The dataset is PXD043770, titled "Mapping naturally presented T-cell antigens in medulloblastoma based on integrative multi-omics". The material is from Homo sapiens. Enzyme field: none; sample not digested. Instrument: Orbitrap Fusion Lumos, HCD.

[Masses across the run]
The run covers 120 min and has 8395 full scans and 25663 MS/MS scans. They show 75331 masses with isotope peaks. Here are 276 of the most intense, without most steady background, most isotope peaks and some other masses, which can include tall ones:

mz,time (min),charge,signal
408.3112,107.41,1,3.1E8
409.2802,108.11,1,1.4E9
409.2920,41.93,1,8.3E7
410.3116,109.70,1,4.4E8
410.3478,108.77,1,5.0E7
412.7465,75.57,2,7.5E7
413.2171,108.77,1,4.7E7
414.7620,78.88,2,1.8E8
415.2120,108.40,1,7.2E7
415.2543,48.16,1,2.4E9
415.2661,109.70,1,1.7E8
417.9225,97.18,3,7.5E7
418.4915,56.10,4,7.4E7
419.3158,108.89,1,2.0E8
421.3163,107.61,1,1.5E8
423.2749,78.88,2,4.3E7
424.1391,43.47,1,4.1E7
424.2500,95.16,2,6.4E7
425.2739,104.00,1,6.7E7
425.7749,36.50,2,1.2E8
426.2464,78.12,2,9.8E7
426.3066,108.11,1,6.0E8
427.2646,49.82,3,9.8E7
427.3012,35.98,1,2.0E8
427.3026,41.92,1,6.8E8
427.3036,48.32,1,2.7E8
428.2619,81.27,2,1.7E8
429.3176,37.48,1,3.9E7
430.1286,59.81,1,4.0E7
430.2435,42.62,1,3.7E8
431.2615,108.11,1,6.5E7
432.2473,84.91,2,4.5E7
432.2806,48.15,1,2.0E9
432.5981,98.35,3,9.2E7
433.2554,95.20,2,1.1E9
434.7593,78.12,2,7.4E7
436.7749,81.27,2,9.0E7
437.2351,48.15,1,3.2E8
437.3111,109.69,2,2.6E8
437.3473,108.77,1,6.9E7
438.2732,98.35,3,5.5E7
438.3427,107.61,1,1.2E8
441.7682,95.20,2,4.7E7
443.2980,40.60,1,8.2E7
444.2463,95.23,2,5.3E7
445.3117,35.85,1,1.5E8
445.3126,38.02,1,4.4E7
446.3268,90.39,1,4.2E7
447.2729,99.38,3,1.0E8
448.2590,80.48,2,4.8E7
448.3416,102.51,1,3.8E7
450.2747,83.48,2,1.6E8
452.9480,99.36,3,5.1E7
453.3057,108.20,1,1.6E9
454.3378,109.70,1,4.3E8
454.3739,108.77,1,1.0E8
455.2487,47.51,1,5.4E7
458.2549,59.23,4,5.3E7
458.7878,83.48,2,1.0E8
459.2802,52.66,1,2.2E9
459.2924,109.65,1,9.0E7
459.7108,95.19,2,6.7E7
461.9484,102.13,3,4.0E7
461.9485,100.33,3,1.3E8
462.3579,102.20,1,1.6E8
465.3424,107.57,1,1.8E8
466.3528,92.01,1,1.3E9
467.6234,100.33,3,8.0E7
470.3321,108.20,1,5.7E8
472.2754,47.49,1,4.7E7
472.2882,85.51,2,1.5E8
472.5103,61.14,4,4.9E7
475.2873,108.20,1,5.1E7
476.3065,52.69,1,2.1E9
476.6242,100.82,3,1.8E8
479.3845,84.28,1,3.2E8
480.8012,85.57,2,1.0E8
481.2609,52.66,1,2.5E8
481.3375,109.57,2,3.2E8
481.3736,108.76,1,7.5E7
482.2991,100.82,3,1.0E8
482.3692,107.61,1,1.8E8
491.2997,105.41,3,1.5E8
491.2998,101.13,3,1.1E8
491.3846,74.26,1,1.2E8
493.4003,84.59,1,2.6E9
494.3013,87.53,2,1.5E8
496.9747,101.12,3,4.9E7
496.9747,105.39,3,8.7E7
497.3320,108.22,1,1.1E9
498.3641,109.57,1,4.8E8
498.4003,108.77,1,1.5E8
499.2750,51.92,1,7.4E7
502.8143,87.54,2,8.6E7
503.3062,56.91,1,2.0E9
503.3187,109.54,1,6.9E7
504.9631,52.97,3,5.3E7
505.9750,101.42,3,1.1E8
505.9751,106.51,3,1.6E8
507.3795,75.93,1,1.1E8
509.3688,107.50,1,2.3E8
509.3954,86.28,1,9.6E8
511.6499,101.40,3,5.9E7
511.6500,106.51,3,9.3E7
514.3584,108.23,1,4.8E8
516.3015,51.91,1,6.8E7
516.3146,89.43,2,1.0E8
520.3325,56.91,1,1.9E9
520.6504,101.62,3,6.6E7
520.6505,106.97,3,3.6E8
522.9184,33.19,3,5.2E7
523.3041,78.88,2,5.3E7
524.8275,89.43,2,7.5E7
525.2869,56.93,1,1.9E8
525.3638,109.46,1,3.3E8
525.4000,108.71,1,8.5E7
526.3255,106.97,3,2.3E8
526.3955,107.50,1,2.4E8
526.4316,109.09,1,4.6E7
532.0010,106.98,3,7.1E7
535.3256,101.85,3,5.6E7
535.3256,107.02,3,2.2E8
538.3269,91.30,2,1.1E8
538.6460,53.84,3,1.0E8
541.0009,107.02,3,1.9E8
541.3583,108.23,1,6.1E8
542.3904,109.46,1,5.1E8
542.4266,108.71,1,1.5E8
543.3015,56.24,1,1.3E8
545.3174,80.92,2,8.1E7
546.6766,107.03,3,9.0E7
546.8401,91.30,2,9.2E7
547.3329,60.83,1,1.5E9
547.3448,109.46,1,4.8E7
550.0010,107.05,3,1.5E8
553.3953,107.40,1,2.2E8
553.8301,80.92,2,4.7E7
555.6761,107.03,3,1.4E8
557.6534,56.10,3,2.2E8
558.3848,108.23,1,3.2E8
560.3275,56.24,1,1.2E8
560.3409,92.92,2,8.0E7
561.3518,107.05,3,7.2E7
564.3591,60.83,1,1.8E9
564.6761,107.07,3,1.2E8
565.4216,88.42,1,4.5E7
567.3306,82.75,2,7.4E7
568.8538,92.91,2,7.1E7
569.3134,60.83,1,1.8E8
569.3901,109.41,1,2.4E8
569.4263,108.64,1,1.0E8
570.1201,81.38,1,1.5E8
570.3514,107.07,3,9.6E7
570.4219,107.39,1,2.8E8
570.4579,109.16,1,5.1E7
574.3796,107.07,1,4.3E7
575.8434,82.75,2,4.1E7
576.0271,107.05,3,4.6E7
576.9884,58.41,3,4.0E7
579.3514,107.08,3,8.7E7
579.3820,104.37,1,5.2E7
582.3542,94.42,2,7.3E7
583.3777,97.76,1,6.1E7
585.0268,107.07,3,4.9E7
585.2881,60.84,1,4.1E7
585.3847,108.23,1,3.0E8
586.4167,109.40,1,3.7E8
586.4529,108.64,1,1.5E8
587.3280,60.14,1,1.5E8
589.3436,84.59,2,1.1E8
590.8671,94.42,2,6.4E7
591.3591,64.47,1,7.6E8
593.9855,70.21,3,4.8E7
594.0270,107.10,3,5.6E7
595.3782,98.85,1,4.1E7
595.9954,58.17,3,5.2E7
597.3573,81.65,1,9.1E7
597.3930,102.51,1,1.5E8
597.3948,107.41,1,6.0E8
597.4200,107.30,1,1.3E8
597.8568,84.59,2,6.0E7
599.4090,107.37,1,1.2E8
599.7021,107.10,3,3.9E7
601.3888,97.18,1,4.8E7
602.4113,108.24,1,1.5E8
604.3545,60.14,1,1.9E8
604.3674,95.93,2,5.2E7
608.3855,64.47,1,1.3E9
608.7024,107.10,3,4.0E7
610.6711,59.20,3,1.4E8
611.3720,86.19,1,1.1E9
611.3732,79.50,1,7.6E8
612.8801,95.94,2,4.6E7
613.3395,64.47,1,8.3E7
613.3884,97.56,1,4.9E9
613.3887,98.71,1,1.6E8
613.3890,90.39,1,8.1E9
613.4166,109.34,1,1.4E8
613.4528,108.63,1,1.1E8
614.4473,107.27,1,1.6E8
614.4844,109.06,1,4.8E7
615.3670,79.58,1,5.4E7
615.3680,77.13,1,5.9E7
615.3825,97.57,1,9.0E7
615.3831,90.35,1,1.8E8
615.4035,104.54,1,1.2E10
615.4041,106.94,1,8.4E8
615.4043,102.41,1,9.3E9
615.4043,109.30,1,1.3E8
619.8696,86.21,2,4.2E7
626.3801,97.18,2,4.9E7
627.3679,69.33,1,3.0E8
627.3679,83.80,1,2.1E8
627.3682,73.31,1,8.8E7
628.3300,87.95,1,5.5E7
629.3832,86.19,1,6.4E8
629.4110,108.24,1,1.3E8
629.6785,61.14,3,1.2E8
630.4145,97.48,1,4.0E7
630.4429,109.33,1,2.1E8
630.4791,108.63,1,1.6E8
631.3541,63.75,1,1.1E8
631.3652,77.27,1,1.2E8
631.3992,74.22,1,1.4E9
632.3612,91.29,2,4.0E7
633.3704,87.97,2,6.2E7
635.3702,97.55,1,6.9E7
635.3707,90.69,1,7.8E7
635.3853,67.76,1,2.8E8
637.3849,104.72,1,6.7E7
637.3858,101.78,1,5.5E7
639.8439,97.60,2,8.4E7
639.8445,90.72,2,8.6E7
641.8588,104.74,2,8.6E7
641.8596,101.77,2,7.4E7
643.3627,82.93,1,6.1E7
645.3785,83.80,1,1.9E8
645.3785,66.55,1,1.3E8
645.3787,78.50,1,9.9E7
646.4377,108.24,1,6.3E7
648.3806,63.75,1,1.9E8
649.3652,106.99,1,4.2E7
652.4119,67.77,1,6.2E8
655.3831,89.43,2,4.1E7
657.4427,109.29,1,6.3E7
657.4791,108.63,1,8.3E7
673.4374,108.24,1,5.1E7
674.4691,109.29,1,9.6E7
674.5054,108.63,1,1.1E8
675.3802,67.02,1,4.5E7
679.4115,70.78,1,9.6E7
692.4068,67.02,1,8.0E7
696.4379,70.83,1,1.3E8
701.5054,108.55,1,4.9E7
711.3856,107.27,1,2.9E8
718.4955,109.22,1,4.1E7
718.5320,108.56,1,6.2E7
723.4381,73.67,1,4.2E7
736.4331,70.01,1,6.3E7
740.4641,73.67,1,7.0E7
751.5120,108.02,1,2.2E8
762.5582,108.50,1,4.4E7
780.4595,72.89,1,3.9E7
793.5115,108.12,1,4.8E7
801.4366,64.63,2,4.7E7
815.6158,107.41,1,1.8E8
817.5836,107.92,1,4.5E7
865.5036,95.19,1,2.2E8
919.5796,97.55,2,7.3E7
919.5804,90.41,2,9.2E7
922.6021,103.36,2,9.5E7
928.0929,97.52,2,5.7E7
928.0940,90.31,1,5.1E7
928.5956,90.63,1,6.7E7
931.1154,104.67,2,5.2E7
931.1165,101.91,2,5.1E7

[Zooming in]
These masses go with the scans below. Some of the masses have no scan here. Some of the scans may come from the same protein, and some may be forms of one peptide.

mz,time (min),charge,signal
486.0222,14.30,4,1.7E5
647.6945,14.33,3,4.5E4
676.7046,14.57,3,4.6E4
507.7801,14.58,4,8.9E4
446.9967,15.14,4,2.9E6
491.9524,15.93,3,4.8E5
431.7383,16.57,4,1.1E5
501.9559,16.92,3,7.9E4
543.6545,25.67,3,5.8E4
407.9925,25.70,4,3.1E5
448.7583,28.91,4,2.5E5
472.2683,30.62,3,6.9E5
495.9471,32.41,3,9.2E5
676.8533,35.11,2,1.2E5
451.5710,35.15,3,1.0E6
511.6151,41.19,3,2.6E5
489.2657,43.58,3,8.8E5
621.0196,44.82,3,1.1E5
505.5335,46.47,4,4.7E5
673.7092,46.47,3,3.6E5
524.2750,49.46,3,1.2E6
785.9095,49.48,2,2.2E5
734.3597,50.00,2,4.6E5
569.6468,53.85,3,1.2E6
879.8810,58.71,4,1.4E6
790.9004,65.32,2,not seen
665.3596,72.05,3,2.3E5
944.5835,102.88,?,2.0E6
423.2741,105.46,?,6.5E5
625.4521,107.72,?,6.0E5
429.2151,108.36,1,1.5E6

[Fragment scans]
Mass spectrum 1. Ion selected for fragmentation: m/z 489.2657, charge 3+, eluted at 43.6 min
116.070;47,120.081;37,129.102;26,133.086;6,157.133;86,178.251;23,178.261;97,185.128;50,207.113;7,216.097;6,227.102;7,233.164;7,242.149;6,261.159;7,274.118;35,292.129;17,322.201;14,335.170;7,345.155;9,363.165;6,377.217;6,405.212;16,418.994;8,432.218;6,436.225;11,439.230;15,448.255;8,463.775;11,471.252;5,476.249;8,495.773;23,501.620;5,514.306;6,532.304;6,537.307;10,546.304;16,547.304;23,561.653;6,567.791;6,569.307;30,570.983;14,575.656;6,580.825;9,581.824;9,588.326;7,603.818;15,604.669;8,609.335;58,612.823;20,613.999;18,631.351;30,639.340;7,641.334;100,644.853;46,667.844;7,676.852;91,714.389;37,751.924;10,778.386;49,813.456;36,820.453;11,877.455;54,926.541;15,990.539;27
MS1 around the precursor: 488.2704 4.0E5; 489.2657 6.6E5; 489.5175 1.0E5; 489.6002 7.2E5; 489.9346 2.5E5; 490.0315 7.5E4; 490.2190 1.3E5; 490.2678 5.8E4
Ions assigned: 631.351 [y6], 778.386 [y7], 877.455 [y8], 439.230 [y8++], 990.539 [y9], 495.773 [y9++], 569.307 [y10++], 612.823 [y11++], 641.334 [y12++], 676.852 [y13++], 185.128 [b2], 242.149 [b3], 476.249 [b5], 714.389 [y7-CH4SO], 813.456 [y8-CH4SO], 926.541 [y9-CH4SO], 463.775 [y9-CH4SO++], 537.307 [y10-CH4SO++], 580.825 [y11-CH4SO++], 603.818 [y11-H2O++], 609.335 [y12-CH4SO++], 644.853 [y13-CH4SO++], 667.844 [y13-H2O++], 157.133 [a2], 448.255 [a5], 216.097 [int AGS], 233.164 [int FL-CO], 261.159 [int FL], 274.118 [int GSF-H2O], 292.129 [int GSF], 363.165 [int AGSF], 405.212 [int GSFL], 120.081 [imm. F]
Leading candidate: LAGSFLVM(+15.99)GRKVDG (prob. 0.99)
Protein: Secreted frizzled-related protein 5 (SFRP5, Q5T4F7)

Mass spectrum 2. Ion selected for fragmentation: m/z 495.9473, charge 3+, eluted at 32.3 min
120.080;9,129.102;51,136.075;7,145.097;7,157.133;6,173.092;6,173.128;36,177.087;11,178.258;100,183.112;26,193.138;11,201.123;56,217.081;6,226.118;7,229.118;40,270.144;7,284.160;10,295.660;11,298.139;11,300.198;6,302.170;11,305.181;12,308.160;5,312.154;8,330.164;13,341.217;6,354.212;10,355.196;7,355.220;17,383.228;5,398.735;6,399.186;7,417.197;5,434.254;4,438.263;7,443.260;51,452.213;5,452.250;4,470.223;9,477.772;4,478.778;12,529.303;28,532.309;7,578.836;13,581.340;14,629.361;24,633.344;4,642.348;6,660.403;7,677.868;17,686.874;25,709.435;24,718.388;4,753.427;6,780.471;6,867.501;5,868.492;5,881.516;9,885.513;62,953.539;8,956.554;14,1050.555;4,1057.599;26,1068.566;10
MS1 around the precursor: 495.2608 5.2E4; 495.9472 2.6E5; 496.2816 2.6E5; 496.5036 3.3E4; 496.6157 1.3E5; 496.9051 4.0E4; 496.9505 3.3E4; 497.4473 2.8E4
Ions assigned: 177.087 [y2], 305.181 [y3], 532.309 [y5], 660.403 [y6], 885.513 [y8], 443.260 [y8++], 956.554 [y9], 478.778 [y9++], 1057.599 [y10], 529.303 [y10++], 578.836 [y11++], 629.361 [y12++], 686.874 [y13++], 229.118 [b2], 330.164 [b3], 1068.566 [b10], 867.501 [y8-H2O], 868.492 [y8-NH3], 434.254 [y8-H2O++], 677.868 [y13-H2O++], 312.154 [b3-H2O], 1050.555 [b10-H2O], 201.123 [a2], 302.170 [a3], 145.097 [int TA-CO], 173.092 [int TA], 217.081 [int DT], 226.118 [int PQ], 270.144 [int TAP], 354.212 [int PQK], 417.197 [int DTVT], 581.340 [int PQKNL], 709.435 [int PQKNLK]
Leading candidate: LDTVTAPQKNLKSA (prob. 0.99)
Protein: Pigment epithelium-derived factor (SERPINF1, P36955)

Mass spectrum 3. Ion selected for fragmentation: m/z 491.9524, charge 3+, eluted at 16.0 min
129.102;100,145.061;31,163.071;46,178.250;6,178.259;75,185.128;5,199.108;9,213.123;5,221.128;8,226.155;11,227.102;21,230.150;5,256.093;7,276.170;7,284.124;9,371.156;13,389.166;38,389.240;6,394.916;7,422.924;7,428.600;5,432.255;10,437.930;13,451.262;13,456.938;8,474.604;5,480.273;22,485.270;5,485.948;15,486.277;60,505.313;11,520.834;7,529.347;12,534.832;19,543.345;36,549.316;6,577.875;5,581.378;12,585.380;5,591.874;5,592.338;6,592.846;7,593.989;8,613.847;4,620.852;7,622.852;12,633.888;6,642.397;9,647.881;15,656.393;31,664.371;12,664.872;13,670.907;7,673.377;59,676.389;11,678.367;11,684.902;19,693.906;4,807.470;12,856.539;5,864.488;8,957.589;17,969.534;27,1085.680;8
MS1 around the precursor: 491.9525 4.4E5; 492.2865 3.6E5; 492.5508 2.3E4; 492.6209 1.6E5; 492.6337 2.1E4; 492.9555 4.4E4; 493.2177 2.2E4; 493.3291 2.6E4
Ions assigned: 163.071 [y2], 389.166 [y4], 969.534 [y9], 485.270 [y9++], 549.316 [y10++], 622.852 [y11++], 673.377 [y12++], 230.150 [b2], 505.313 [b4], 1085.680 [b9], 543.345 [b9++], 591.874 [b10++], 656.393 [b11++], 684.902 [b12++], 145.061 [y2-H2O], 371.156 [y4-H2O], 613.847 [y11-H2O++], 664.371 [y12-H2O++], 213.123 [b2-NH3], 534.832 [b9-NH3++], 647.881 [b11-NH3++], 676.389 [b12-NH3++], 485.948 [prec-H2O+++], 486.277 [prec-NH3+++], 199.108 [int PE-CO], 226.155 [int KP], 227.102 [int PE], 276.170 [int FK], 284.124 [int PEG], 581.378 [int PKKNI], 664.872 [y12-H2O++ 13C]
Leading candidate: KTFKPKKNIPEGS (prob. 0.99)
Protein: MOB kinase activator 1A (MOB1A, Q9H8S9) (or a close relative)

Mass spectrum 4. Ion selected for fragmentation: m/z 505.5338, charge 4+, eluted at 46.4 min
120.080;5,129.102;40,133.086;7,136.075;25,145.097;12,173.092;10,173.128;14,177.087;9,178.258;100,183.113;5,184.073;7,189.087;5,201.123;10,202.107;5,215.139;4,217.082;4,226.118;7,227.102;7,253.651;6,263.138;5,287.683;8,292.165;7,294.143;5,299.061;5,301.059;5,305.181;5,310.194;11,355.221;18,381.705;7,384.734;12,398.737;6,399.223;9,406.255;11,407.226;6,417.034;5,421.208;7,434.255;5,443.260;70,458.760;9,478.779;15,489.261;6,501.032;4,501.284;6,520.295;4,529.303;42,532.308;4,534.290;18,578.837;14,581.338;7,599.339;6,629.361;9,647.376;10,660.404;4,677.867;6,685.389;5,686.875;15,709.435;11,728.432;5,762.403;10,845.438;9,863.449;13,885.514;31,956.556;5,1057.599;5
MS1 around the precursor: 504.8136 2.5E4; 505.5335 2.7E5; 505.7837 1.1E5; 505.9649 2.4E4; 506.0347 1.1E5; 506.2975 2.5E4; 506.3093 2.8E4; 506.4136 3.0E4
Compared with scan 2, this peptide measures about 533.29 Da heavier. Shared peaks include scan 2's y8++, y9, y9++, y10, y10++, y11++, y12++ and y13++. Moved by the same mass: that scan's b2 to 762.403 (b6 here), b3 to 863.449 (b7 here).
Ions assigned: 177.087 [y2], 305.181 [y3], 532.308 [y5], 660.404 [y6], 885.514 [y8], 443.260 [y8++], 956.556 [y9], 478.779 [y9++], 1057.599 [y10], 529.303 [y10++], 578.837 [y11++], 629.361 [y12++], 686.875 [y13++], 292.165 [b2], 421.208 [b3], 534.290 [b4], 647.376 [b5], 762.403 [b6], 381.705 [b6++], 863.449 [b7], 201.123 [y4-NH3++], 434.255 [y8-H2O++], 520.295 [y10-H2O++], 677.867 [y13-H2O++], 845.438 [b7-H2O], 501.032 [prec-H2O++++], 145.097 [int TA-CO], 173.092 [int TA], 189.087 [int DT-CO], 217.082 [int DT], 226.118 [int PQ], 581.338 [int PQKNL], 709.435 [int PQKNLK], 136.075 [imm. Y], 501.284 [prec-H2O++++ 13C]
Leading candidate: YKELLDTVTAPQKNLKSA (prob. 0.99)
Protein: Pigment epithelium-derived factor (SERPINF1, P36955)

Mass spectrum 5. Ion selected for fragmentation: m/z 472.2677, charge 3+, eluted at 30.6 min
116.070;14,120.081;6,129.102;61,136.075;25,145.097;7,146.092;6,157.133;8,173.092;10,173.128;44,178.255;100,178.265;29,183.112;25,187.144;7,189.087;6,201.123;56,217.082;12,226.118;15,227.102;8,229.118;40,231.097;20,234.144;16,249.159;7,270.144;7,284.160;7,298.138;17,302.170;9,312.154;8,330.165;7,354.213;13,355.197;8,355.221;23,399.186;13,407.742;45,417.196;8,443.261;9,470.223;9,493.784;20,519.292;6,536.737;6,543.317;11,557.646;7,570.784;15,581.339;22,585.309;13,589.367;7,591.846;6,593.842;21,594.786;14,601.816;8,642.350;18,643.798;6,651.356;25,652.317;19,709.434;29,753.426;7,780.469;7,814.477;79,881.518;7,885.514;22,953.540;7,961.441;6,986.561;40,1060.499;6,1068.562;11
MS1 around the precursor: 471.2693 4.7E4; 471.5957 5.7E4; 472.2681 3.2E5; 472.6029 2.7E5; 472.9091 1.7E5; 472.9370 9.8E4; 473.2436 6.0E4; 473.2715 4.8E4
Compared with scan 2, the neutral mass is about 71.04 Da lighter. Recurring here: that scan's b2, b3 and b10. Moved by the same mass, divided by the ion's charge: scan 2's y3 to 234.144 (y2 here), y6 to 589.367 (y5 here), y8 to 814.477 (y7 here), y8++ to 407.742 (y7++ here), y9 to 885.514 (y8 here).
Ions assigned: 234.144 [y2], 589.367 [y5], 814.477 [y7], 407.742 [y7++], 885.514 [y8], 443.261 [y8++], 986.561 [y9], 493.784 [y9++], 543.317 [y10++], 593.842 [y11++], 651.356 [y12++], 229.118 [b2], 330.165 [b3], 1068.562 [b10], 642.350 [y12-H2O++], 312.154 [b3-H2O], 201.123 [a2], 302.170 [a3], 270.144 [int TAP], 354.213 [int PQK], 417.196 [int DTVT], 581.339 [int PQKNL], 709.434 [int PQKNLK]
Leading candidate: LDTVTAPQKNLKS (prob. 0.99)
Protein: Pigment epithelium-derived factor (SERPINF1, P36955)

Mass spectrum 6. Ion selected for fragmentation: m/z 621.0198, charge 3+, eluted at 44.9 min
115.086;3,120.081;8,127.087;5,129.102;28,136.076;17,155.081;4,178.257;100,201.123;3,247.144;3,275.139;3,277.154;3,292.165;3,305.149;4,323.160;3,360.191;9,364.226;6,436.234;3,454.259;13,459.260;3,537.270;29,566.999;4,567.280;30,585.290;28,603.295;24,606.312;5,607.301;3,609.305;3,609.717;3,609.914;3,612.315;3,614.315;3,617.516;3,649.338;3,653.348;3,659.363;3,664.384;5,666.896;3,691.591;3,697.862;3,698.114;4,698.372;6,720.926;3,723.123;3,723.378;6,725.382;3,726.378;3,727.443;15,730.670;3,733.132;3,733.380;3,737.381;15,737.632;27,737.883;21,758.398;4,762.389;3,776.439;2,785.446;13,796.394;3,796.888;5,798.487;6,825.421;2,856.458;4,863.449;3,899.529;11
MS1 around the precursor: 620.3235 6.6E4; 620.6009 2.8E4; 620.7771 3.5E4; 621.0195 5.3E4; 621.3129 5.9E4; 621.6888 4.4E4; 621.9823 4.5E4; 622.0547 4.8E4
Against scan 4, this peptide measures about 158.07 Da lighter. Shared peaks include that scan's b2 and b7. Moved by the same mass, divided by the ion's charge: that scan's y8 to 727.443 (y6 here), y8++ to 364.226 (y6++ here), y9 to 798.487 (y7 here), y10 to 899.529 (y8 here).
Ions assigned: 727.443 [y6], 364.226 [y6++], 798.487 [y7], 899.529 [y8], 664.384 [y12++], 720.926 [y13++], 785.446 [y14++], 292.165 [b2], 863.449 [b7], 129.102 [y1-H2O], 776.439 [y14-H2O++], 275.139 [b2-NH3], 136.076 [imm. Y]
Leading candidate: YKELLDTVTAPQKNLK (prob. 0.99)
Protein: Pigment epithelium-derived factor (SERPINF1, P36955)

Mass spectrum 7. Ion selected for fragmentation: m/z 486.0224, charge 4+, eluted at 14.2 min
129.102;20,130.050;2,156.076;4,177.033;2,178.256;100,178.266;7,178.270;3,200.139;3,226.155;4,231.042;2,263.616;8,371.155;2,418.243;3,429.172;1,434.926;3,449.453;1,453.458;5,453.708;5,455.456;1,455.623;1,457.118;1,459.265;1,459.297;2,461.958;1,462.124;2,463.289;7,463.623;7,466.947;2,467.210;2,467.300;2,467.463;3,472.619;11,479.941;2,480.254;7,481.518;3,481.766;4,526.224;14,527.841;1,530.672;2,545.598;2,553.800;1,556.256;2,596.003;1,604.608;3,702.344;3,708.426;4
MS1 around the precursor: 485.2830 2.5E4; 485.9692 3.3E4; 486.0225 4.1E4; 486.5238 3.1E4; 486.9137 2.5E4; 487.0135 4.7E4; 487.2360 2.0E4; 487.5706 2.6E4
Ions assigned: 156.076 [y1], 429.172 [y4], 526.224 [y5], 263.616 [y5++], 553.800 [y10++], 459.265 [b4], 418.243 [b7++], 434.926 [b11+++], 708.426 [b12++], 472.619 [b12+++], 596.003 [b16+++], 481.518 [prec-H2O++++], 481.766 [prec-NH3++++], 371.155 [int PEGS]
Leading candidate: RSSKTFKPKKNIPEGSH (prob. 0.90)
Protein: MOB kinase activator 1A (MOB1A, Q9H8S9) (or a close relative)

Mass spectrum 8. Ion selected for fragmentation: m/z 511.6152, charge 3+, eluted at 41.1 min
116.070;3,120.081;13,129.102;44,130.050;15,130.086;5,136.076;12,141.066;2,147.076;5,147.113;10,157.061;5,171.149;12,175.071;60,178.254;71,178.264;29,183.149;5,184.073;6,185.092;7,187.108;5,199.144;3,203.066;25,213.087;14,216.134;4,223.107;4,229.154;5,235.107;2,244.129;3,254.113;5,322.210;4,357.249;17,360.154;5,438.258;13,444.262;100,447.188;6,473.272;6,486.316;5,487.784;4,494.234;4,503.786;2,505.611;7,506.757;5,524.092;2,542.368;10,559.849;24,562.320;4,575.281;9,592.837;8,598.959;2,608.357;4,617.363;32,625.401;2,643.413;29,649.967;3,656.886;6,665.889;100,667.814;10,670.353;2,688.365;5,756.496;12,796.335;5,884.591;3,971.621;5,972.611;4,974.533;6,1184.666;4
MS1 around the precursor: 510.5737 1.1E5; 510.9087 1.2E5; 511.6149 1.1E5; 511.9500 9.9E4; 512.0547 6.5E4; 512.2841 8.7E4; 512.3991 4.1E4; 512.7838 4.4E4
Ions assigned: 147.113 [y1], 357.249 [y3], 542.368 [y5], 643.413 [y6], 322.210 [y6++], 756.496 [y7], 884.591 [y8], 971.621 [y9], 486.316 [y9++], 559.849 [y10++], 617.363 [y11++], 665.889 [y12++], 444.262 [y12+++], 473.272 [y13+++], 203.066 [b2], 129.102 [y1-H2O], 130.086 [y1-NH3], 625.401 [y6-H2O], 608.357 [y11-H2O++], 656.886 [y12-H2O++], 175.071 [a2], 505.611 [prec-H2O+++], 185.092 [int SP], 213.087 [int PD], 216.134 [int SK], 235.107 [int FS], 360.154 [int PDF], 447.188 [int SPDF], 575.281 [int PDFSK], 688.365 [int PDFSKI], 120.081 [imm. F]
Leading candidate: DSPDFSKITGKPIK (prob. 0.99)
Protein: Pigment epithelium-derived factor (SERPINF1, P36955)

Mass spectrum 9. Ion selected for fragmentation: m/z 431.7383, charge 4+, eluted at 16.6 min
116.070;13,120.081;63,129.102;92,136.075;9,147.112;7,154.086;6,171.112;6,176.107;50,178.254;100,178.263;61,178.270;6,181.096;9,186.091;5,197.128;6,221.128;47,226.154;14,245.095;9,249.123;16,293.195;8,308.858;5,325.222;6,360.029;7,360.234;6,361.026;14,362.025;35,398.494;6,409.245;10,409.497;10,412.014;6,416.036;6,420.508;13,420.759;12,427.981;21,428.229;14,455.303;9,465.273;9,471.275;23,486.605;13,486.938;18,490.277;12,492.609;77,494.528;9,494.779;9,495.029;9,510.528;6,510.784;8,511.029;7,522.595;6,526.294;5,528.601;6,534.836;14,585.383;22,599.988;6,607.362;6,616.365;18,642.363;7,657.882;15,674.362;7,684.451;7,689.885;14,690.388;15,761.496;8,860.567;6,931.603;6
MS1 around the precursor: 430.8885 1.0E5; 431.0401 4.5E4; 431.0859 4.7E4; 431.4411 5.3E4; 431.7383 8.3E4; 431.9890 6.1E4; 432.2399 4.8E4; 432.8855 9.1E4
Ions assigned: 147.112 [y1], 761.496 [y6], 860.567 [y7], 931.603 [y8], 534.836 [y9++], 616.365 [y10++], 689.885 [y11++], 492.609 [y12+++], 526.294 [y13+++], 249.123 [b2], 129.102 [y1-H2O], 116.070 [y2-NH3++], 607.362 [y10-H2O++], 657.882 [y11-CH4SO++], 221.128 [a2], 120.081 [imm. F], 136.075 [imm. Y], 690.388 [y11++ 13C]
Leading candidate: FTPM(+15.99)YHAVTKRKTK (prob. 0.99)
Protein: Glutathione reductase, mitochondrial (GSR, P00390)

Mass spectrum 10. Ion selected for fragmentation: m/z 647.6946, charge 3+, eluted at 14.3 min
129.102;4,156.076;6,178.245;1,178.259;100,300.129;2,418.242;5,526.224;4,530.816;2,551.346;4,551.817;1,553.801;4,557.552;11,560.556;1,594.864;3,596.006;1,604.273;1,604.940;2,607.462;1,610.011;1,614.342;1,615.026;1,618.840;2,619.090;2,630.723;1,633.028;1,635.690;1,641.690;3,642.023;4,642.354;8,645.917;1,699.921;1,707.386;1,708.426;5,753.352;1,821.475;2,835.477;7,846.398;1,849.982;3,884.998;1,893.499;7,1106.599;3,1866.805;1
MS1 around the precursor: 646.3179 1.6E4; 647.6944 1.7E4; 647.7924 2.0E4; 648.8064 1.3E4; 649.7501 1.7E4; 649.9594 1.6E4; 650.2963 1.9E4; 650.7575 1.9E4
The same neutral mass as scan 7, at another charge and at about the same time. The peaks in common include that scan's b7++, b12++, y1, y5 and y10++.
Ions assigned: 156.076 [y1], 300.129 [y3], 526.224 [y5], 753.352 [y7], 1106.599 [y10], 553.801 [y10++], 707.386 [b6], 835.477 [b7], 418.242 [b7++], 530.816 [b9++], 594.864 [b10++], 708.426 [b12++], 821.475 [b14++], 849.982 [b15++], 893.499 [b16++], 641.690 [prec-H2O+++], 642.023 [prec-NH3+++], 642.354 [prec-NH3+++ 13C]
Leading candidate: RSSKTFKPKKNIPEGSH (prob. 0.99)
Protein: MOB kinase activator 1A (MOB1A, Q9H8S9) (or a close relative)

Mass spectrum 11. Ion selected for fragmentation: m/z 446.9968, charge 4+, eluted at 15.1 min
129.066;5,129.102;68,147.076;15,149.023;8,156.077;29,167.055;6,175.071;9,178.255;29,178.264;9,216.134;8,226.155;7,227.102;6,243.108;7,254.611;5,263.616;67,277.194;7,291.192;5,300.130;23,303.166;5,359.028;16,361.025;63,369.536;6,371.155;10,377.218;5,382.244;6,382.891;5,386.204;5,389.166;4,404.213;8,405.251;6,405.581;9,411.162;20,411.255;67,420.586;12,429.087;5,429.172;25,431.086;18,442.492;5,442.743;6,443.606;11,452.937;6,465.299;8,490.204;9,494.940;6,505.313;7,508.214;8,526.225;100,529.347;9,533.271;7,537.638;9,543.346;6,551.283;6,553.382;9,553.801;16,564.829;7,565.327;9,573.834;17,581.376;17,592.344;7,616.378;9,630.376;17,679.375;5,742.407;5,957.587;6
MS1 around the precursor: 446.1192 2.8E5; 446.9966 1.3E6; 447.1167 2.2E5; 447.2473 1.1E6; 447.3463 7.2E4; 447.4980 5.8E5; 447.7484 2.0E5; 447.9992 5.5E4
Relative to scan 7, the neutral mass is about 156.10 Da lighter. Shared peaks include that scan's y1, y4, y5, y5++ and y10++. Moved by the same mass, divided by the ion's charge: that scan's b4 to 303.166 (b3 here), b11+++ to 382.891 (b10+++ here), b12++ to 630.376 (b11++ here), b12+++ to 420.586 (b11+++ here).
Ions assigned: 156.077 [y1], 243.108 [y2], 300.130 [y3], 429.172 [y4], 526.225 [y5], 263.616 [y5++], 553.801 [y10++], 369.536 [y10+++], 494.940 [y13+++], 537.638 [y14+++], 175.071 [b2], 303.166 [b3], 404.213 [b4], 551.283 [b5], 679.375 [b6], 573.834 [b10++], 382.891 [b10+++], 630.376 [b11++], 420.586 [b11+++], 452.937 [b12+++], 411.162 [y4-H2O], 508.214 [y5-H2O], 254.611 [y5-H2O++], 386.204 [b4-H2O], 533.271 [b5-H2O], 564.829 [b10-H2O++], 147.076 [a2], 442.492 [prec-H2O++++], 442.743 [prec-NH3++++], 216.134 [int SK], 226.155 [int KP], 227.102 [int PE], 371.155 [int PEGS], 377.218 [int KTF], 505.313 [int KTFK], 581.376 [int PKKNI], 565.327 [b10-H2O++ 13C]
Leading candidate: SSKTFKPKKNIPEGSH (prob. 0.99)
Protein: MOB kinase activator 1A (MOB1A, Q9H8S9) (or a close relative)

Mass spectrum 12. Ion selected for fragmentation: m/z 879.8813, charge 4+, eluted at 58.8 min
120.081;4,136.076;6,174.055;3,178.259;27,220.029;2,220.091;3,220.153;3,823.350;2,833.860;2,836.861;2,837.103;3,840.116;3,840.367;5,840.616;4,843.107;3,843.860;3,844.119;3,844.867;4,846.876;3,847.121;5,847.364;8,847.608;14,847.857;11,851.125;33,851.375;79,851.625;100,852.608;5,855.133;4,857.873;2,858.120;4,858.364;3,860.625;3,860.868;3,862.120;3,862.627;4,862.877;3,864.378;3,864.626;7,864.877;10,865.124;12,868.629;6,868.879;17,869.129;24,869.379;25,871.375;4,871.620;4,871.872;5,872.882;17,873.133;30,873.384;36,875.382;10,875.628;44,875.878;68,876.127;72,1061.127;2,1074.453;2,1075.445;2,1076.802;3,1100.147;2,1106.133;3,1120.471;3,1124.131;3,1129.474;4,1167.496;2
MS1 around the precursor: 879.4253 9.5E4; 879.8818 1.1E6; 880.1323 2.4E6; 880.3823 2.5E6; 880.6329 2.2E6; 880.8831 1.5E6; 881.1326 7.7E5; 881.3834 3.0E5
Ions assigned: none made
Leading candidate: unidentified

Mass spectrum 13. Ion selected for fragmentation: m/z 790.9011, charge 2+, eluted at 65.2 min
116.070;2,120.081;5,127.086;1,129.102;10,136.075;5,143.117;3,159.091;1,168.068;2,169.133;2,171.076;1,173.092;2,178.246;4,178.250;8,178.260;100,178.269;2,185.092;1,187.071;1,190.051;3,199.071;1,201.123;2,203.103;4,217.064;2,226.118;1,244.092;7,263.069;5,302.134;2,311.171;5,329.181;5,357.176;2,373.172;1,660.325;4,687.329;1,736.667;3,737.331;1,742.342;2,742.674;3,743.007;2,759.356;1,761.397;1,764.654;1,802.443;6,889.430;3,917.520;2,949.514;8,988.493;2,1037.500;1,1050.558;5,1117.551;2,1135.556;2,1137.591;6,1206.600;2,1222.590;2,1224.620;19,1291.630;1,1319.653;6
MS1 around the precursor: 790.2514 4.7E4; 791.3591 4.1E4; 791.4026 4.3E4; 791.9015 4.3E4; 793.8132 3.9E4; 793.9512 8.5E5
Ions assigned: 802.443 [y7], 949.514 [y8], 1050.558 [y9], 1137.591 [y10], 1224.620 [y11], 187.071 [b2], 244.092 [b3], 357.176 [b4], 329.181 [a4], 373.172 [int DGIS], 120.081 [imm. F]
Leading candidate: ADGISSTFSQRIEGL (prob. 0.99)
Protein: Integrin alpha-4 (ITGA4, P13612)

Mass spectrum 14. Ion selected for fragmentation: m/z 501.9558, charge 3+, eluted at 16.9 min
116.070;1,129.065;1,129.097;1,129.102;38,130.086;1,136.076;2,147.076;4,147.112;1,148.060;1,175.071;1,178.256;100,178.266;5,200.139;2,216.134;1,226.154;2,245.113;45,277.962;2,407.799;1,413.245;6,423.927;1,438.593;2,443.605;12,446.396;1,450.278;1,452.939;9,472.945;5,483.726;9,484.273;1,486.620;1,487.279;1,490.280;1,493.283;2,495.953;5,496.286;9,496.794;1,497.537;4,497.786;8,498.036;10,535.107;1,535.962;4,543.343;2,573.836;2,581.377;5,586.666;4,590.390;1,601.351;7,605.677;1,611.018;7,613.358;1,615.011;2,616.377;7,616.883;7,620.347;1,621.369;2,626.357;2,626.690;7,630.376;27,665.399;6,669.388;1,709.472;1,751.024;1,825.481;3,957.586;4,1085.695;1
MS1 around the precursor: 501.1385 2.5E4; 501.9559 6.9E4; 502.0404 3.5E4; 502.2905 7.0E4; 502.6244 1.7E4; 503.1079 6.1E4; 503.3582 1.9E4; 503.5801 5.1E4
Compared with scan 11, the neutral mass is about 281.11 Da lighter. Shared peaks include that scan's b2, b10++ and b11++. Shifted by that mass, divided by the ion's charge: scan 11's y4 to 148.060 (y1 here), y5 to 245.113 (y2 here), y10++ to 413.245 (y7++ here).
Ions assigned: 148.060 [y1], 245.113 [y2], 825.481 [y7], 413.245 [y7++], 601.351 [y10++], 665.399 [y11++], 472.945 [y12+++], 175.071 [b2], 573.836 [b10++], 630.376 [b11++], 621.369 [b11-H2O++], 147.076 [a2], 495.953 [prec-H2O+++], 581.377 [int PKKNI], 496.286 [prec-H2O+++ 13C]
Leading candidate: SSKTFKPKKNIPE (prob. 0.99)
Protein: MOB kinase activator 1A (MOB1A, Q9H8S9) (or a close relative)

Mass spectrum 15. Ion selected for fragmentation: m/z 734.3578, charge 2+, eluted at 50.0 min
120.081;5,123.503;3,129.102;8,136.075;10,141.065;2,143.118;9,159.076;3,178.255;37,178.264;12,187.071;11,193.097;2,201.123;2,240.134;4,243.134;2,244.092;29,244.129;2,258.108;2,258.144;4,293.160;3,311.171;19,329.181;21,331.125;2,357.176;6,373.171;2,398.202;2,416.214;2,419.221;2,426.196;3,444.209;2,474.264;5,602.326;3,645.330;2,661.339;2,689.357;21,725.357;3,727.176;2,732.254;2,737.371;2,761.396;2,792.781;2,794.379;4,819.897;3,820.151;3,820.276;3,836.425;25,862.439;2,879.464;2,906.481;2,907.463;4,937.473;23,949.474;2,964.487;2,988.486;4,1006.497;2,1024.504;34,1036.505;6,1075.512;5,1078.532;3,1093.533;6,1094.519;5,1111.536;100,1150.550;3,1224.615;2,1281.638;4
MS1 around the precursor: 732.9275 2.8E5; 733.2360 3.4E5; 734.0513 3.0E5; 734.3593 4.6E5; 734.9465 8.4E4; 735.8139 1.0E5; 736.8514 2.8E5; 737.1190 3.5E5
Relative to scan 13, the neutral mass is about 113.09 Da lighter. The peaks in common include scan 13's b2, b3 and b4. Shifted by that mass: that scan's y7 to 689.357 (y6 here), y8 to 836.425 (y7 here), y9 to 937.473 (y8 here), y10 to 1024.504 (y9 here), y11 to 1111.536 (y10 here).
Ions assigned: 474.264 [y4], 602.326 [y5], 689.357 [y6], 836.425 [y7], 937.473 [y8], 1024.504 [y9], 1111.536 [y10], 1224.615 [y11], 1281.638 [y12], 187.071 [b2], 244.092 [b3], 357.176 [b4], 444.209 [b5], 1150.550 [b11], 1006.497 [y9-H2O], 1093.533 [y10-H2O], 1094.519 [y10-NH3], 426.196 [b5-H2O], 159.076 [a2], 329.181 [a4], 416.214 [a5], 725.357 [prec-H2O++], 201.123 [int IS], 240.134 [int GIS-H2O], 243.134 [int IE], 258.144 [int GIS], 373.171 [int DGIS], 120.081 [imm. F]
Leading candidate: ADGISSTFSQRIEG (prob. 0.99)
Protein: Integrin alpha-4 (ITGA4, P13612)

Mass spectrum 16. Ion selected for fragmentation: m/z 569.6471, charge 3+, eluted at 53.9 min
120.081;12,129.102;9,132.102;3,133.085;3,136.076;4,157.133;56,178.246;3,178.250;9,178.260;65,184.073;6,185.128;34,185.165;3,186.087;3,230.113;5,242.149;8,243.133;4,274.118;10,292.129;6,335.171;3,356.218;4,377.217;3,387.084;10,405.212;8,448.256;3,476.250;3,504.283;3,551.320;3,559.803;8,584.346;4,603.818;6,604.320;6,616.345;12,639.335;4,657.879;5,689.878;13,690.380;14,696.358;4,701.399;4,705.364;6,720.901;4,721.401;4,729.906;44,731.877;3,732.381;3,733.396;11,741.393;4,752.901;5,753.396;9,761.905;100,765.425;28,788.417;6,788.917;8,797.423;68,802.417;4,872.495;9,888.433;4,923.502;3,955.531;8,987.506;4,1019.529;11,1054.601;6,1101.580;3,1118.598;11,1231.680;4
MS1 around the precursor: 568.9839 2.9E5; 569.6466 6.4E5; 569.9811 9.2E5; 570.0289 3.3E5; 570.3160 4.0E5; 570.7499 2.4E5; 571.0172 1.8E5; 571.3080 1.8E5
Compared with scan 1, this peptide measures about 241.14 Da heavier. The peaks in common include that scan's b2, b3 and b5. Moved by the same mass, divided by the ion's charge: that scan's y6 to 872.495 (y8 here), y7 to 1019.529 (y9 here), y8 to 1118.598 (y10 here), y8++ to 559.803 (y10++ here), y9 to 1231.680 (y11 here).
Ions assigned: 132.102 [y1], 872.495 [y8], 1019.529 [y9], 1118.598 [y10], 559.803 [y10++], 1231.680 [y11], 616.345 [y11++], 689.878 [y12++], 733.396 [y13++], 761.905 [y14++], 797.423 [y15++], 185.128 [b2], 242.149 [b3], 476.250 [b5], 788.417 [b15++], 243.133 [y2-NH3], 955.531 [y9-CH4SO], 1054.601 [y10-CH4SO], 1101.580 [y10-NH3], 584.346 [y11-CH4SO++], 657.879 [y12-CH4SO++], 701.399 [y13-CH4SO++], 729.906 [y14-CH4SO++], 752.901 [y14-H2O++], 753.396 [y14-NH3++], 765.425 [y15-CH4SO++], 788.917 [y15-NH3++], 157.133 [a2], 448.256 [a5], 186.087 [int GQ], 274.118 [int GSF-H2O], 292.129 [int GSF], 405.212 [int GSFL], 120.081 [imm. F], 690.380 [y12++ 13C]
Leading candidate: LAGSFLVM(+15.99)GRKVDGQL (prob. 0.99)
Protein: Secreted frizzled-related protein 5 (SFRP5, Q5T4F7)

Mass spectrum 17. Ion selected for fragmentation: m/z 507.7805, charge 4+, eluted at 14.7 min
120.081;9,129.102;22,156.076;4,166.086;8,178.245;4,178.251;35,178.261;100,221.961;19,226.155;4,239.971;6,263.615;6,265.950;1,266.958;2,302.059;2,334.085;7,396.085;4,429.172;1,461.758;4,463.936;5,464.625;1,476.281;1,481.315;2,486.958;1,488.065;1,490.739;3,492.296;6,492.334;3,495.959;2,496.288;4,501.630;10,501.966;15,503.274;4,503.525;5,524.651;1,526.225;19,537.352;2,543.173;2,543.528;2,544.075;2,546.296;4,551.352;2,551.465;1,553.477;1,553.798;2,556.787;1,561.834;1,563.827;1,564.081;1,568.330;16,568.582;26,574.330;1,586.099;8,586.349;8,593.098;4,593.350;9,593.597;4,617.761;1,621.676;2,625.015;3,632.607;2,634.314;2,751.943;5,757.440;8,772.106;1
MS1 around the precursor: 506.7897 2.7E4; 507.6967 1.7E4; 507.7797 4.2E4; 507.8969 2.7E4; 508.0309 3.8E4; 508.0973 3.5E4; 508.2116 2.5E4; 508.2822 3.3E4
Compared with scan 10, the neutral mass is about 87.03 Da heavier. The peaks in common include that scan's y1, y5 and y10++. Shifted by that mass, divided by the ion's charge: that scan's b7++ to 461.758 (b8++ here), b9++ to 574.330 (b10++ here), b12++ to 751.943 (b13++ here).
Ions assigned: 156.076 [y1], 429.172 [y4], 526.225 [y5], 263.615 [y5++], 553.798 [y10++], 546.296 [b5], 461.758 [b8++], 574.330 [b10++], 463.936 [b12+++], 751.943 [b13++], 501.630 [b13+++], 625.015 [b17+++], 503.274 [prec-H2O++++], 503.525 [prec-NH3++++], 120.081 [imm. F], 501.966 [b13+++ 13C]
Leading candidate: SRSSKTFKPKKNIPEGSH (prob. 0.90)
Protein: MOB kinase activator 1A (MOB1A, Q9H8S9) (or a close relative)

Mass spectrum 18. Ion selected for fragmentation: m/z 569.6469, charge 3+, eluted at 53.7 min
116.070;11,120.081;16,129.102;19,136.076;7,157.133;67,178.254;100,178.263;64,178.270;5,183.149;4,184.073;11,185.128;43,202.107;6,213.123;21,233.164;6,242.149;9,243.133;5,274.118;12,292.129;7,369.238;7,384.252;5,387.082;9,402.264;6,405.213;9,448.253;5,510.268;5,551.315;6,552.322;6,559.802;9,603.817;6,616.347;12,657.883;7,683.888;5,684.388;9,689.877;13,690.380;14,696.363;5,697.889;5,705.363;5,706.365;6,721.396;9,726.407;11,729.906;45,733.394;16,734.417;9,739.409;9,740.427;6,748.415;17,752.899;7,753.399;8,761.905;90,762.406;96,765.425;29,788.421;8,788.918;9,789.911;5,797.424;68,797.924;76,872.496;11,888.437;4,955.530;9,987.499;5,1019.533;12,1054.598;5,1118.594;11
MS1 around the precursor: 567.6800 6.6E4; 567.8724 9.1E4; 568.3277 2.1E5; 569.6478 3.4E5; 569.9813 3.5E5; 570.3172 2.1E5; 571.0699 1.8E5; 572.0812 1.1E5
Same precursor as scan 16 and at about the same time. Recurring here: scan 16's y9, y10, y10++, y11++, y12++, y13++, y14++ and y15++.
Ions assigned: 872.496 [y8], 1019.533 [y9], 510.268 [y9++], 1118.594 [y10], 559.802 [y10++], 616.347 [y11++], 689.877 [y12++], 733.394 [y13++], 761.905 [y14++], 797.424 [y15++], 185.128 [b2], 242.149 [b3], 788.421 [b15++], 243.133 [y2-NH3], 955.530 [y9-CH4SO], 1054.598 [y10-CH4SO], 657.883 [y12-CH4SO++], 729.906 [y14-CH4SO++], 752.899 [y14-H2O++], 753.399 [y14-NH3++], 765.425 [y15-CH4SO++], 788.918 [y15-NH3++], 157.133 [a2], 274.118 [int GSF-H2O], 292.129 [int GSF], 405.213 [int GSFL], 120.081 [imm. F], 690.380 [y12++ 13C], 762.406 [y14++ 13C], 797.924 [y15++ 13C]
Leading candidate: LAGSFLVM(+15.99)GRKVDGQL (prob. 0.99)
Protein: Secreted frizzled-related protein 5 (SFRP5, Q5T4F7)

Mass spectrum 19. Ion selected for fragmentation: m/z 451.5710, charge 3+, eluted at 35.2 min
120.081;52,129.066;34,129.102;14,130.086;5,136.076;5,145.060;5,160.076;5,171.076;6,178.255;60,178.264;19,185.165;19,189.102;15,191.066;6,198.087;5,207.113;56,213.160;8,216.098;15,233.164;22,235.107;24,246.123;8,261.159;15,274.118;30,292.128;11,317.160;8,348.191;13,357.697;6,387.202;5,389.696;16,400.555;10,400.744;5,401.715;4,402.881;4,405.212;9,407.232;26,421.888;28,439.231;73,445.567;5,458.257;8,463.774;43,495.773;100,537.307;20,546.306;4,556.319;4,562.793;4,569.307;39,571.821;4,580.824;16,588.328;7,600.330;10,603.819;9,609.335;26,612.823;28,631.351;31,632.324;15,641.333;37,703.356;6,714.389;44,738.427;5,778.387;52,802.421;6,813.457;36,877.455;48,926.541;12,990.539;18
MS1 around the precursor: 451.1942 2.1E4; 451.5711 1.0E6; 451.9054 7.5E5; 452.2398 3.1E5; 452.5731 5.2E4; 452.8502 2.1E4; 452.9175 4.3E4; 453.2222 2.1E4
Compared with scan 1, this peptide measures about 113.08 Da lighter. The peaks in common include that scan's y7, y8, y8++, y9, y9++, y10++, y11++ and y12++. Shifted by that mass: that scan's b3 to 129.066 (b2 here).
Ions assigned: 191.066 [y2], 631.351 [y6], 778.387 [y7], 389.696 [y7++], 877.455 [y8], 439.231 [y8++], 990.539 [y9], 495.773 [y9++], 569.307 [y10++], 612.823 [y11++], 641.333 [y12++], 129.066 [b2], 216.098 [b3], 556.319 [y5-H2O], 714.389 [y7-CH4SO], 357.697 [y7-CH4SO++], 813.457 [y8-CH4SO], 407.232 [y8-CH4SO++], 926.541 [y9-CH4SO], 463.774 [y9-CH4SO++], 537.307 [y10-CH4SO++], 580.824 [y11-CH4SO++], 603.819 [y11-H2O++], 609.335 [y12-CH4SO++], 632.324 [y12-H2O++], 198.087 [b3-H2O], 445.567 [prec-H2O+++], 145.060 [int GS], 185.165 [int LV-CO], 207.113 [int SF-CO], 213.160 [int LV], 233.164 [int FL-CO], 235.107 [int SF], 261.159 [int FL], 274.118 [int GSF-H2O], 292.128 [int GSF], 348.191 [int SFL], 405.212 [int GSFL], 120.081 [imm. F]
Leading candidate: AGSFLVM(+15.99)GRKVDG (prob. 0.99)
Protein: Secreted frizzled-related protein 5 (SFRP5, Q5T4F7)

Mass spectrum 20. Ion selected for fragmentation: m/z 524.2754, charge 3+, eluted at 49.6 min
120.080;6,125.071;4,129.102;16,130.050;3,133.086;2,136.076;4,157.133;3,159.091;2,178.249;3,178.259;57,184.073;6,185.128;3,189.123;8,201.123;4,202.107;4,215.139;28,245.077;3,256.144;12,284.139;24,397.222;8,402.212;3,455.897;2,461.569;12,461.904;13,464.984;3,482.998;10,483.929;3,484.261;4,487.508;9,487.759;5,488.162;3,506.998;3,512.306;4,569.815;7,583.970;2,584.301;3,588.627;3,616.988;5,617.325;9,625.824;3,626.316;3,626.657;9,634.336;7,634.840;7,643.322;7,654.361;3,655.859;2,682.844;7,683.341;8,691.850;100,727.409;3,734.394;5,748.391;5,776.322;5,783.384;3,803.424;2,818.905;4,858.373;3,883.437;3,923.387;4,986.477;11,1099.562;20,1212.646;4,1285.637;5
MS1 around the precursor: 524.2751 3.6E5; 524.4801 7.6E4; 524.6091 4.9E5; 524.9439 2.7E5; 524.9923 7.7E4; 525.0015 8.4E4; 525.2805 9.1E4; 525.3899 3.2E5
Ions assigned: 189.123 [y2], 284.139 [b2], 397.222 [b3], 654.361 [b5], 512.306 [b8++], 569.815 [b9++], 634.336 [b10++], 691.850 [b11++], 748.391 [b12++], 625.824 [b10-NH3++], 682.844 [b11-H2O++], 683.341 [b11-NH3++], 256.144 [a2], 488.162 [int QDED], 159.091 [imm. W], 634.840 [b10++ 13C]
Leading candidate: PWLKEKLQDEDLG (prob. 0.99)
Protein: Complement factor B (CFB, P00751)

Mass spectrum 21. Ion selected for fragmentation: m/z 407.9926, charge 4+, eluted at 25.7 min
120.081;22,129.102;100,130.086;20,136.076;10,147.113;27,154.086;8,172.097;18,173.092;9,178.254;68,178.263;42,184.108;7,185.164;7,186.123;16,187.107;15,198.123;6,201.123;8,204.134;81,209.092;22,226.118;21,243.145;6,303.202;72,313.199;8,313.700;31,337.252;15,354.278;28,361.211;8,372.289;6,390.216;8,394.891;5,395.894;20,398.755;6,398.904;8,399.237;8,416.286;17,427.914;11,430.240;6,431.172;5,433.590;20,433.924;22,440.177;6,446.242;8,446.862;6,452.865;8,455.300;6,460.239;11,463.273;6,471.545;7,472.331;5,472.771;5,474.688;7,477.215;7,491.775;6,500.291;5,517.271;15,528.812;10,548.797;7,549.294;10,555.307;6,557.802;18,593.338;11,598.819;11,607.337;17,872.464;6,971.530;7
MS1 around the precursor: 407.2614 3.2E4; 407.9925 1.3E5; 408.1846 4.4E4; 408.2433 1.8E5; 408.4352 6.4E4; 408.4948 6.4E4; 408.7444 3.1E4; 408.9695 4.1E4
Ions assigned: 147.113 [y1], 204.134 [y2], 303.202 [y3], 416.286 [y4], 243.145 [b2], 500.291 [b8++], 557.802 [b9++], 607.337 [b10++], 129.102 [y1-H2O], 130.086 [y1-NH3], 186.123 [y2-H2O], 187.107 [y2-NH3], 226.118 [b2-NH3], 491.775 [b8-NH3++], 548.797 [b9-H2O++], 549.294 [b9-NH3++], 598.819 [b10-NH3++], 136.076 [imm. Y]
Leading candidate: NKSKYHLKDVIVGK (prob. 0.99)
Protein: Vacuolar protein sorting-associated protein 26A (VPS26A, O75436) (or a close relative)

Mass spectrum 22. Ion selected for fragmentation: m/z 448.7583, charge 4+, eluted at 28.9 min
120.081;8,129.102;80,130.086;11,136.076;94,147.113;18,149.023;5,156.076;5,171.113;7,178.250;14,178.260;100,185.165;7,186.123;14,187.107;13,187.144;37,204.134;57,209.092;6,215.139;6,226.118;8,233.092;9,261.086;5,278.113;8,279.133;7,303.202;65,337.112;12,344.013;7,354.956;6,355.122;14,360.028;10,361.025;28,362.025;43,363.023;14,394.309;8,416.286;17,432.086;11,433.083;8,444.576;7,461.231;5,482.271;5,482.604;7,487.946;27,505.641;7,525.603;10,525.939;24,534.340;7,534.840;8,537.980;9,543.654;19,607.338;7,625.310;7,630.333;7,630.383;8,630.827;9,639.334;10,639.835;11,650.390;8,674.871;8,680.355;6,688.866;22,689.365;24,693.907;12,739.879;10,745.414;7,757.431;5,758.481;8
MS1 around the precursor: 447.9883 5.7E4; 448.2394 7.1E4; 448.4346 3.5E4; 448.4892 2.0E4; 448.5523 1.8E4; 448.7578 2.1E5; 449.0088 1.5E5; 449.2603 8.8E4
Against scan 21, the neutral mass is about 163.06 Da heavier. Shared peaks include that scan's y1, y2, y3 and y4. Moved by the same mass, divided by the ion's charge: that scan's b9++ to 639.334 (b10++ here), b10++ to 688.866 (b11++ here).
Ions assigned: 147.113 [y1], 204.134 [y2], 303.202 [y3], 416.286 [y4], 630.383 [y6], 758.481 [y7], 650.390 [y11++], 693.907 [y12++], 505.641 [y13+++], 543.654 [y14+++], 278.113 [b2], 461.231 [b7++], 639.334 [b10++], 688.866 [b11++], 745.414 [b12++], 129.102 [y1-H2O], 130.086 [y1-NH3], 186.123 [y2-H2O], 187.107 [y2-NH3], 261.086 [b2-NH3], 630.333 [b10-H2O++], 630.827 [b10-NH3++], 680.355 [b11-NH3++], 136.076 [imm. Y], 639.835 [b10++ 13C], 689.365 [b11++ 13C]
Leading candidate: YNKSKYHLKDVIVGK (prob. 0.99)
Protein: Vacuolar protein sorting-associated protein 26A (VPS26A, O75436) (or a close relative)

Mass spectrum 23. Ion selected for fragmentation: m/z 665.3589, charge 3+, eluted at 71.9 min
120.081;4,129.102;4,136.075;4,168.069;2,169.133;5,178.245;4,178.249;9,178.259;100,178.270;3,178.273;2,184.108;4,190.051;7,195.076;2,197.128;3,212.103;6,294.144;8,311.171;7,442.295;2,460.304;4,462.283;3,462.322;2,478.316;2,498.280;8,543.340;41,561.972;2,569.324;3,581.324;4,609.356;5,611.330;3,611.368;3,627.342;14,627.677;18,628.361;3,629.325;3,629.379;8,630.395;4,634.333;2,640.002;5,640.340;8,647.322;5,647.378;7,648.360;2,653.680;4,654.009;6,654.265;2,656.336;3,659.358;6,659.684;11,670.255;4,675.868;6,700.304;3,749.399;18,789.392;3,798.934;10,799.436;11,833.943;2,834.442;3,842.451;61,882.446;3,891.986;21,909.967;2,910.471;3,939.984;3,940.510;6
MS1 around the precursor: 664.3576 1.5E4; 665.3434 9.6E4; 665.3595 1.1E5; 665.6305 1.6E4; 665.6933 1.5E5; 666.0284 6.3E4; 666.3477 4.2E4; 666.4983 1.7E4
Ions assigned: 749.399 [y6], 675.868 [y11++], 798.934 [y13++], 842.451 [y14++], 561.972 [y14+++], 891.986 [y15++], 940.510 [y16++], 627.342 [y16+++], 212.103 [b2], 311.171 [b3], 833.943 [y14-NH3++], 195.076 [b2-NH3], 294.144 [b3-NH3], 184.108 [a2], 659.358 [prec-H2O+++], 659.684 [prec-NH3+++], 120.081 [imm. F], 627.677 [y16+++ 13C], 799.436 [y13++ 13C], 834.442 [y14-NH3++ 13C]
Leading candidate: NPVSVFWKTVSRRFAEA (prob. 0.90)
Protein: ADP-ribosyl cyclase/cyclic ADP-ribose hydrolase 1 (CD38, P28907)

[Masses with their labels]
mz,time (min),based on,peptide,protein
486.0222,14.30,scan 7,RSSKTFKPKKNIPEGSH,MOB1A (or a close relative)
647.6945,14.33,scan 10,RSSKTFKPKKNIPEGSH,MOB1A (or a close relative)
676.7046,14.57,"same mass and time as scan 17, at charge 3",SRSSKTFKPKKNIPEGSH,MOB1A (or a close relative)
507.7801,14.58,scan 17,SRSSKTFKPKKNIPEGSH,MOB1A (or a close relative)
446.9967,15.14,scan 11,SSKTFKPKKNIPEGSH,MOB1A (or a close relative)
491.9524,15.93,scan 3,KTFKPKKNIPEGS,MOB1A (or a close relative)
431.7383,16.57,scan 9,FTPM(+15.99)YHAVTKRKTK,GSR
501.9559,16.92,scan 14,SSKTFKPKKNIPE,MOB1A (or a close relative)
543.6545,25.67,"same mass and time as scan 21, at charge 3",NKSKYHLKDVIVGK,VPS26A (or a close relative)
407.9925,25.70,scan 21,NKSKYHLKDVIVGK,VPS26A (or a close relative)
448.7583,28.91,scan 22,YNKSKYHLKDVIVGK,VPS26A (or a close relative)
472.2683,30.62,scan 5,LDTVTAPQKNLKS,SERPINF1
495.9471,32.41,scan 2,LDTVTAPQKNLKSA,SERPINF1
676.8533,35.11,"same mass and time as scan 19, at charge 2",AGSFLVM(+15.99)GRKVDG,SFRP5
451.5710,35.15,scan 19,AGSFLVM(+15.99)GRKVDG,SFRP5
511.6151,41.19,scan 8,DSPDFSKITGKPIK,SERPINF1
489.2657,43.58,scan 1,LAGSFLVM(+15.99)GRKVDG,SFRP5
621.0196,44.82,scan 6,YKELLDTVTAPQKNLK,SERPINF1
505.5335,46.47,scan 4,YKELLDTVTAPQKNLKSA,SERPINF1
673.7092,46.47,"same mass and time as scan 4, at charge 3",YKELLDTVTAPQKNLKSA,SERPINF1
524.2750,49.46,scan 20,PWLKEKLQDEDLG,CFB
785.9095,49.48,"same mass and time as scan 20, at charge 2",PWLKEKLQDEDLG,CFB
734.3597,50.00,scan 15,ADGISSTFSQRIEG,ITGA4
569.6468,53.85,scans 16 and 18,LAGSFLVM(+15.99)GRKVDGQL,SFRP5
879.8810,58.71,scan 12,not assigned,-
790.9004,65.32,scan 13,ADGISSTFSQRIEGL,ITGA4
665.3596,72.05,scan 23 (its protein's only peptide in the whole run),NPVSVFWKTVSRRFAEA,CD38 (rests on one peptide)
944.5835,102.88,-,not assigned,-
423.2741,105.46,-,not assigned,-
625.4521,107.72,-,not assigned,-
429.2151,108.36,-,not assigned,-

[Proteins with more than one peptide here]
- Scans 1, 16, 18 and 19: 3 peptides of Secreted frizzled-related protein 5 (SFRP5, Q5T4F7). These scans cover residues 261-276 of its 317 residues.
- Scans 2, 4, 5, 6 and 8: 5 peptides of Pigment epithelium-derived factor (SERPINF1, P36955). These scans cover residues 122-139 and 339-352 of its 418 residues.
- Scans 3, 7, 10, 11, 14 and 17: 5 peptides of MOB kinase activator 1A (MOB1A, Q9H8S9). These scans cover residues 7-24 of its 216 residues. Each could also come from a close relative.
- Scans 13 and 15: 2 peptides of Integrin alpha-4 (ITGA4, P13612). These scans cover residues 407-421 of its 1032 residues.
- Scans 21 and 22: 2 peptides of Vacuolar protein sorting-associated protein 26A (VPS26A, O75436). These scans cover residues 180-194 of its 327 residues. Each could also come from a close relative.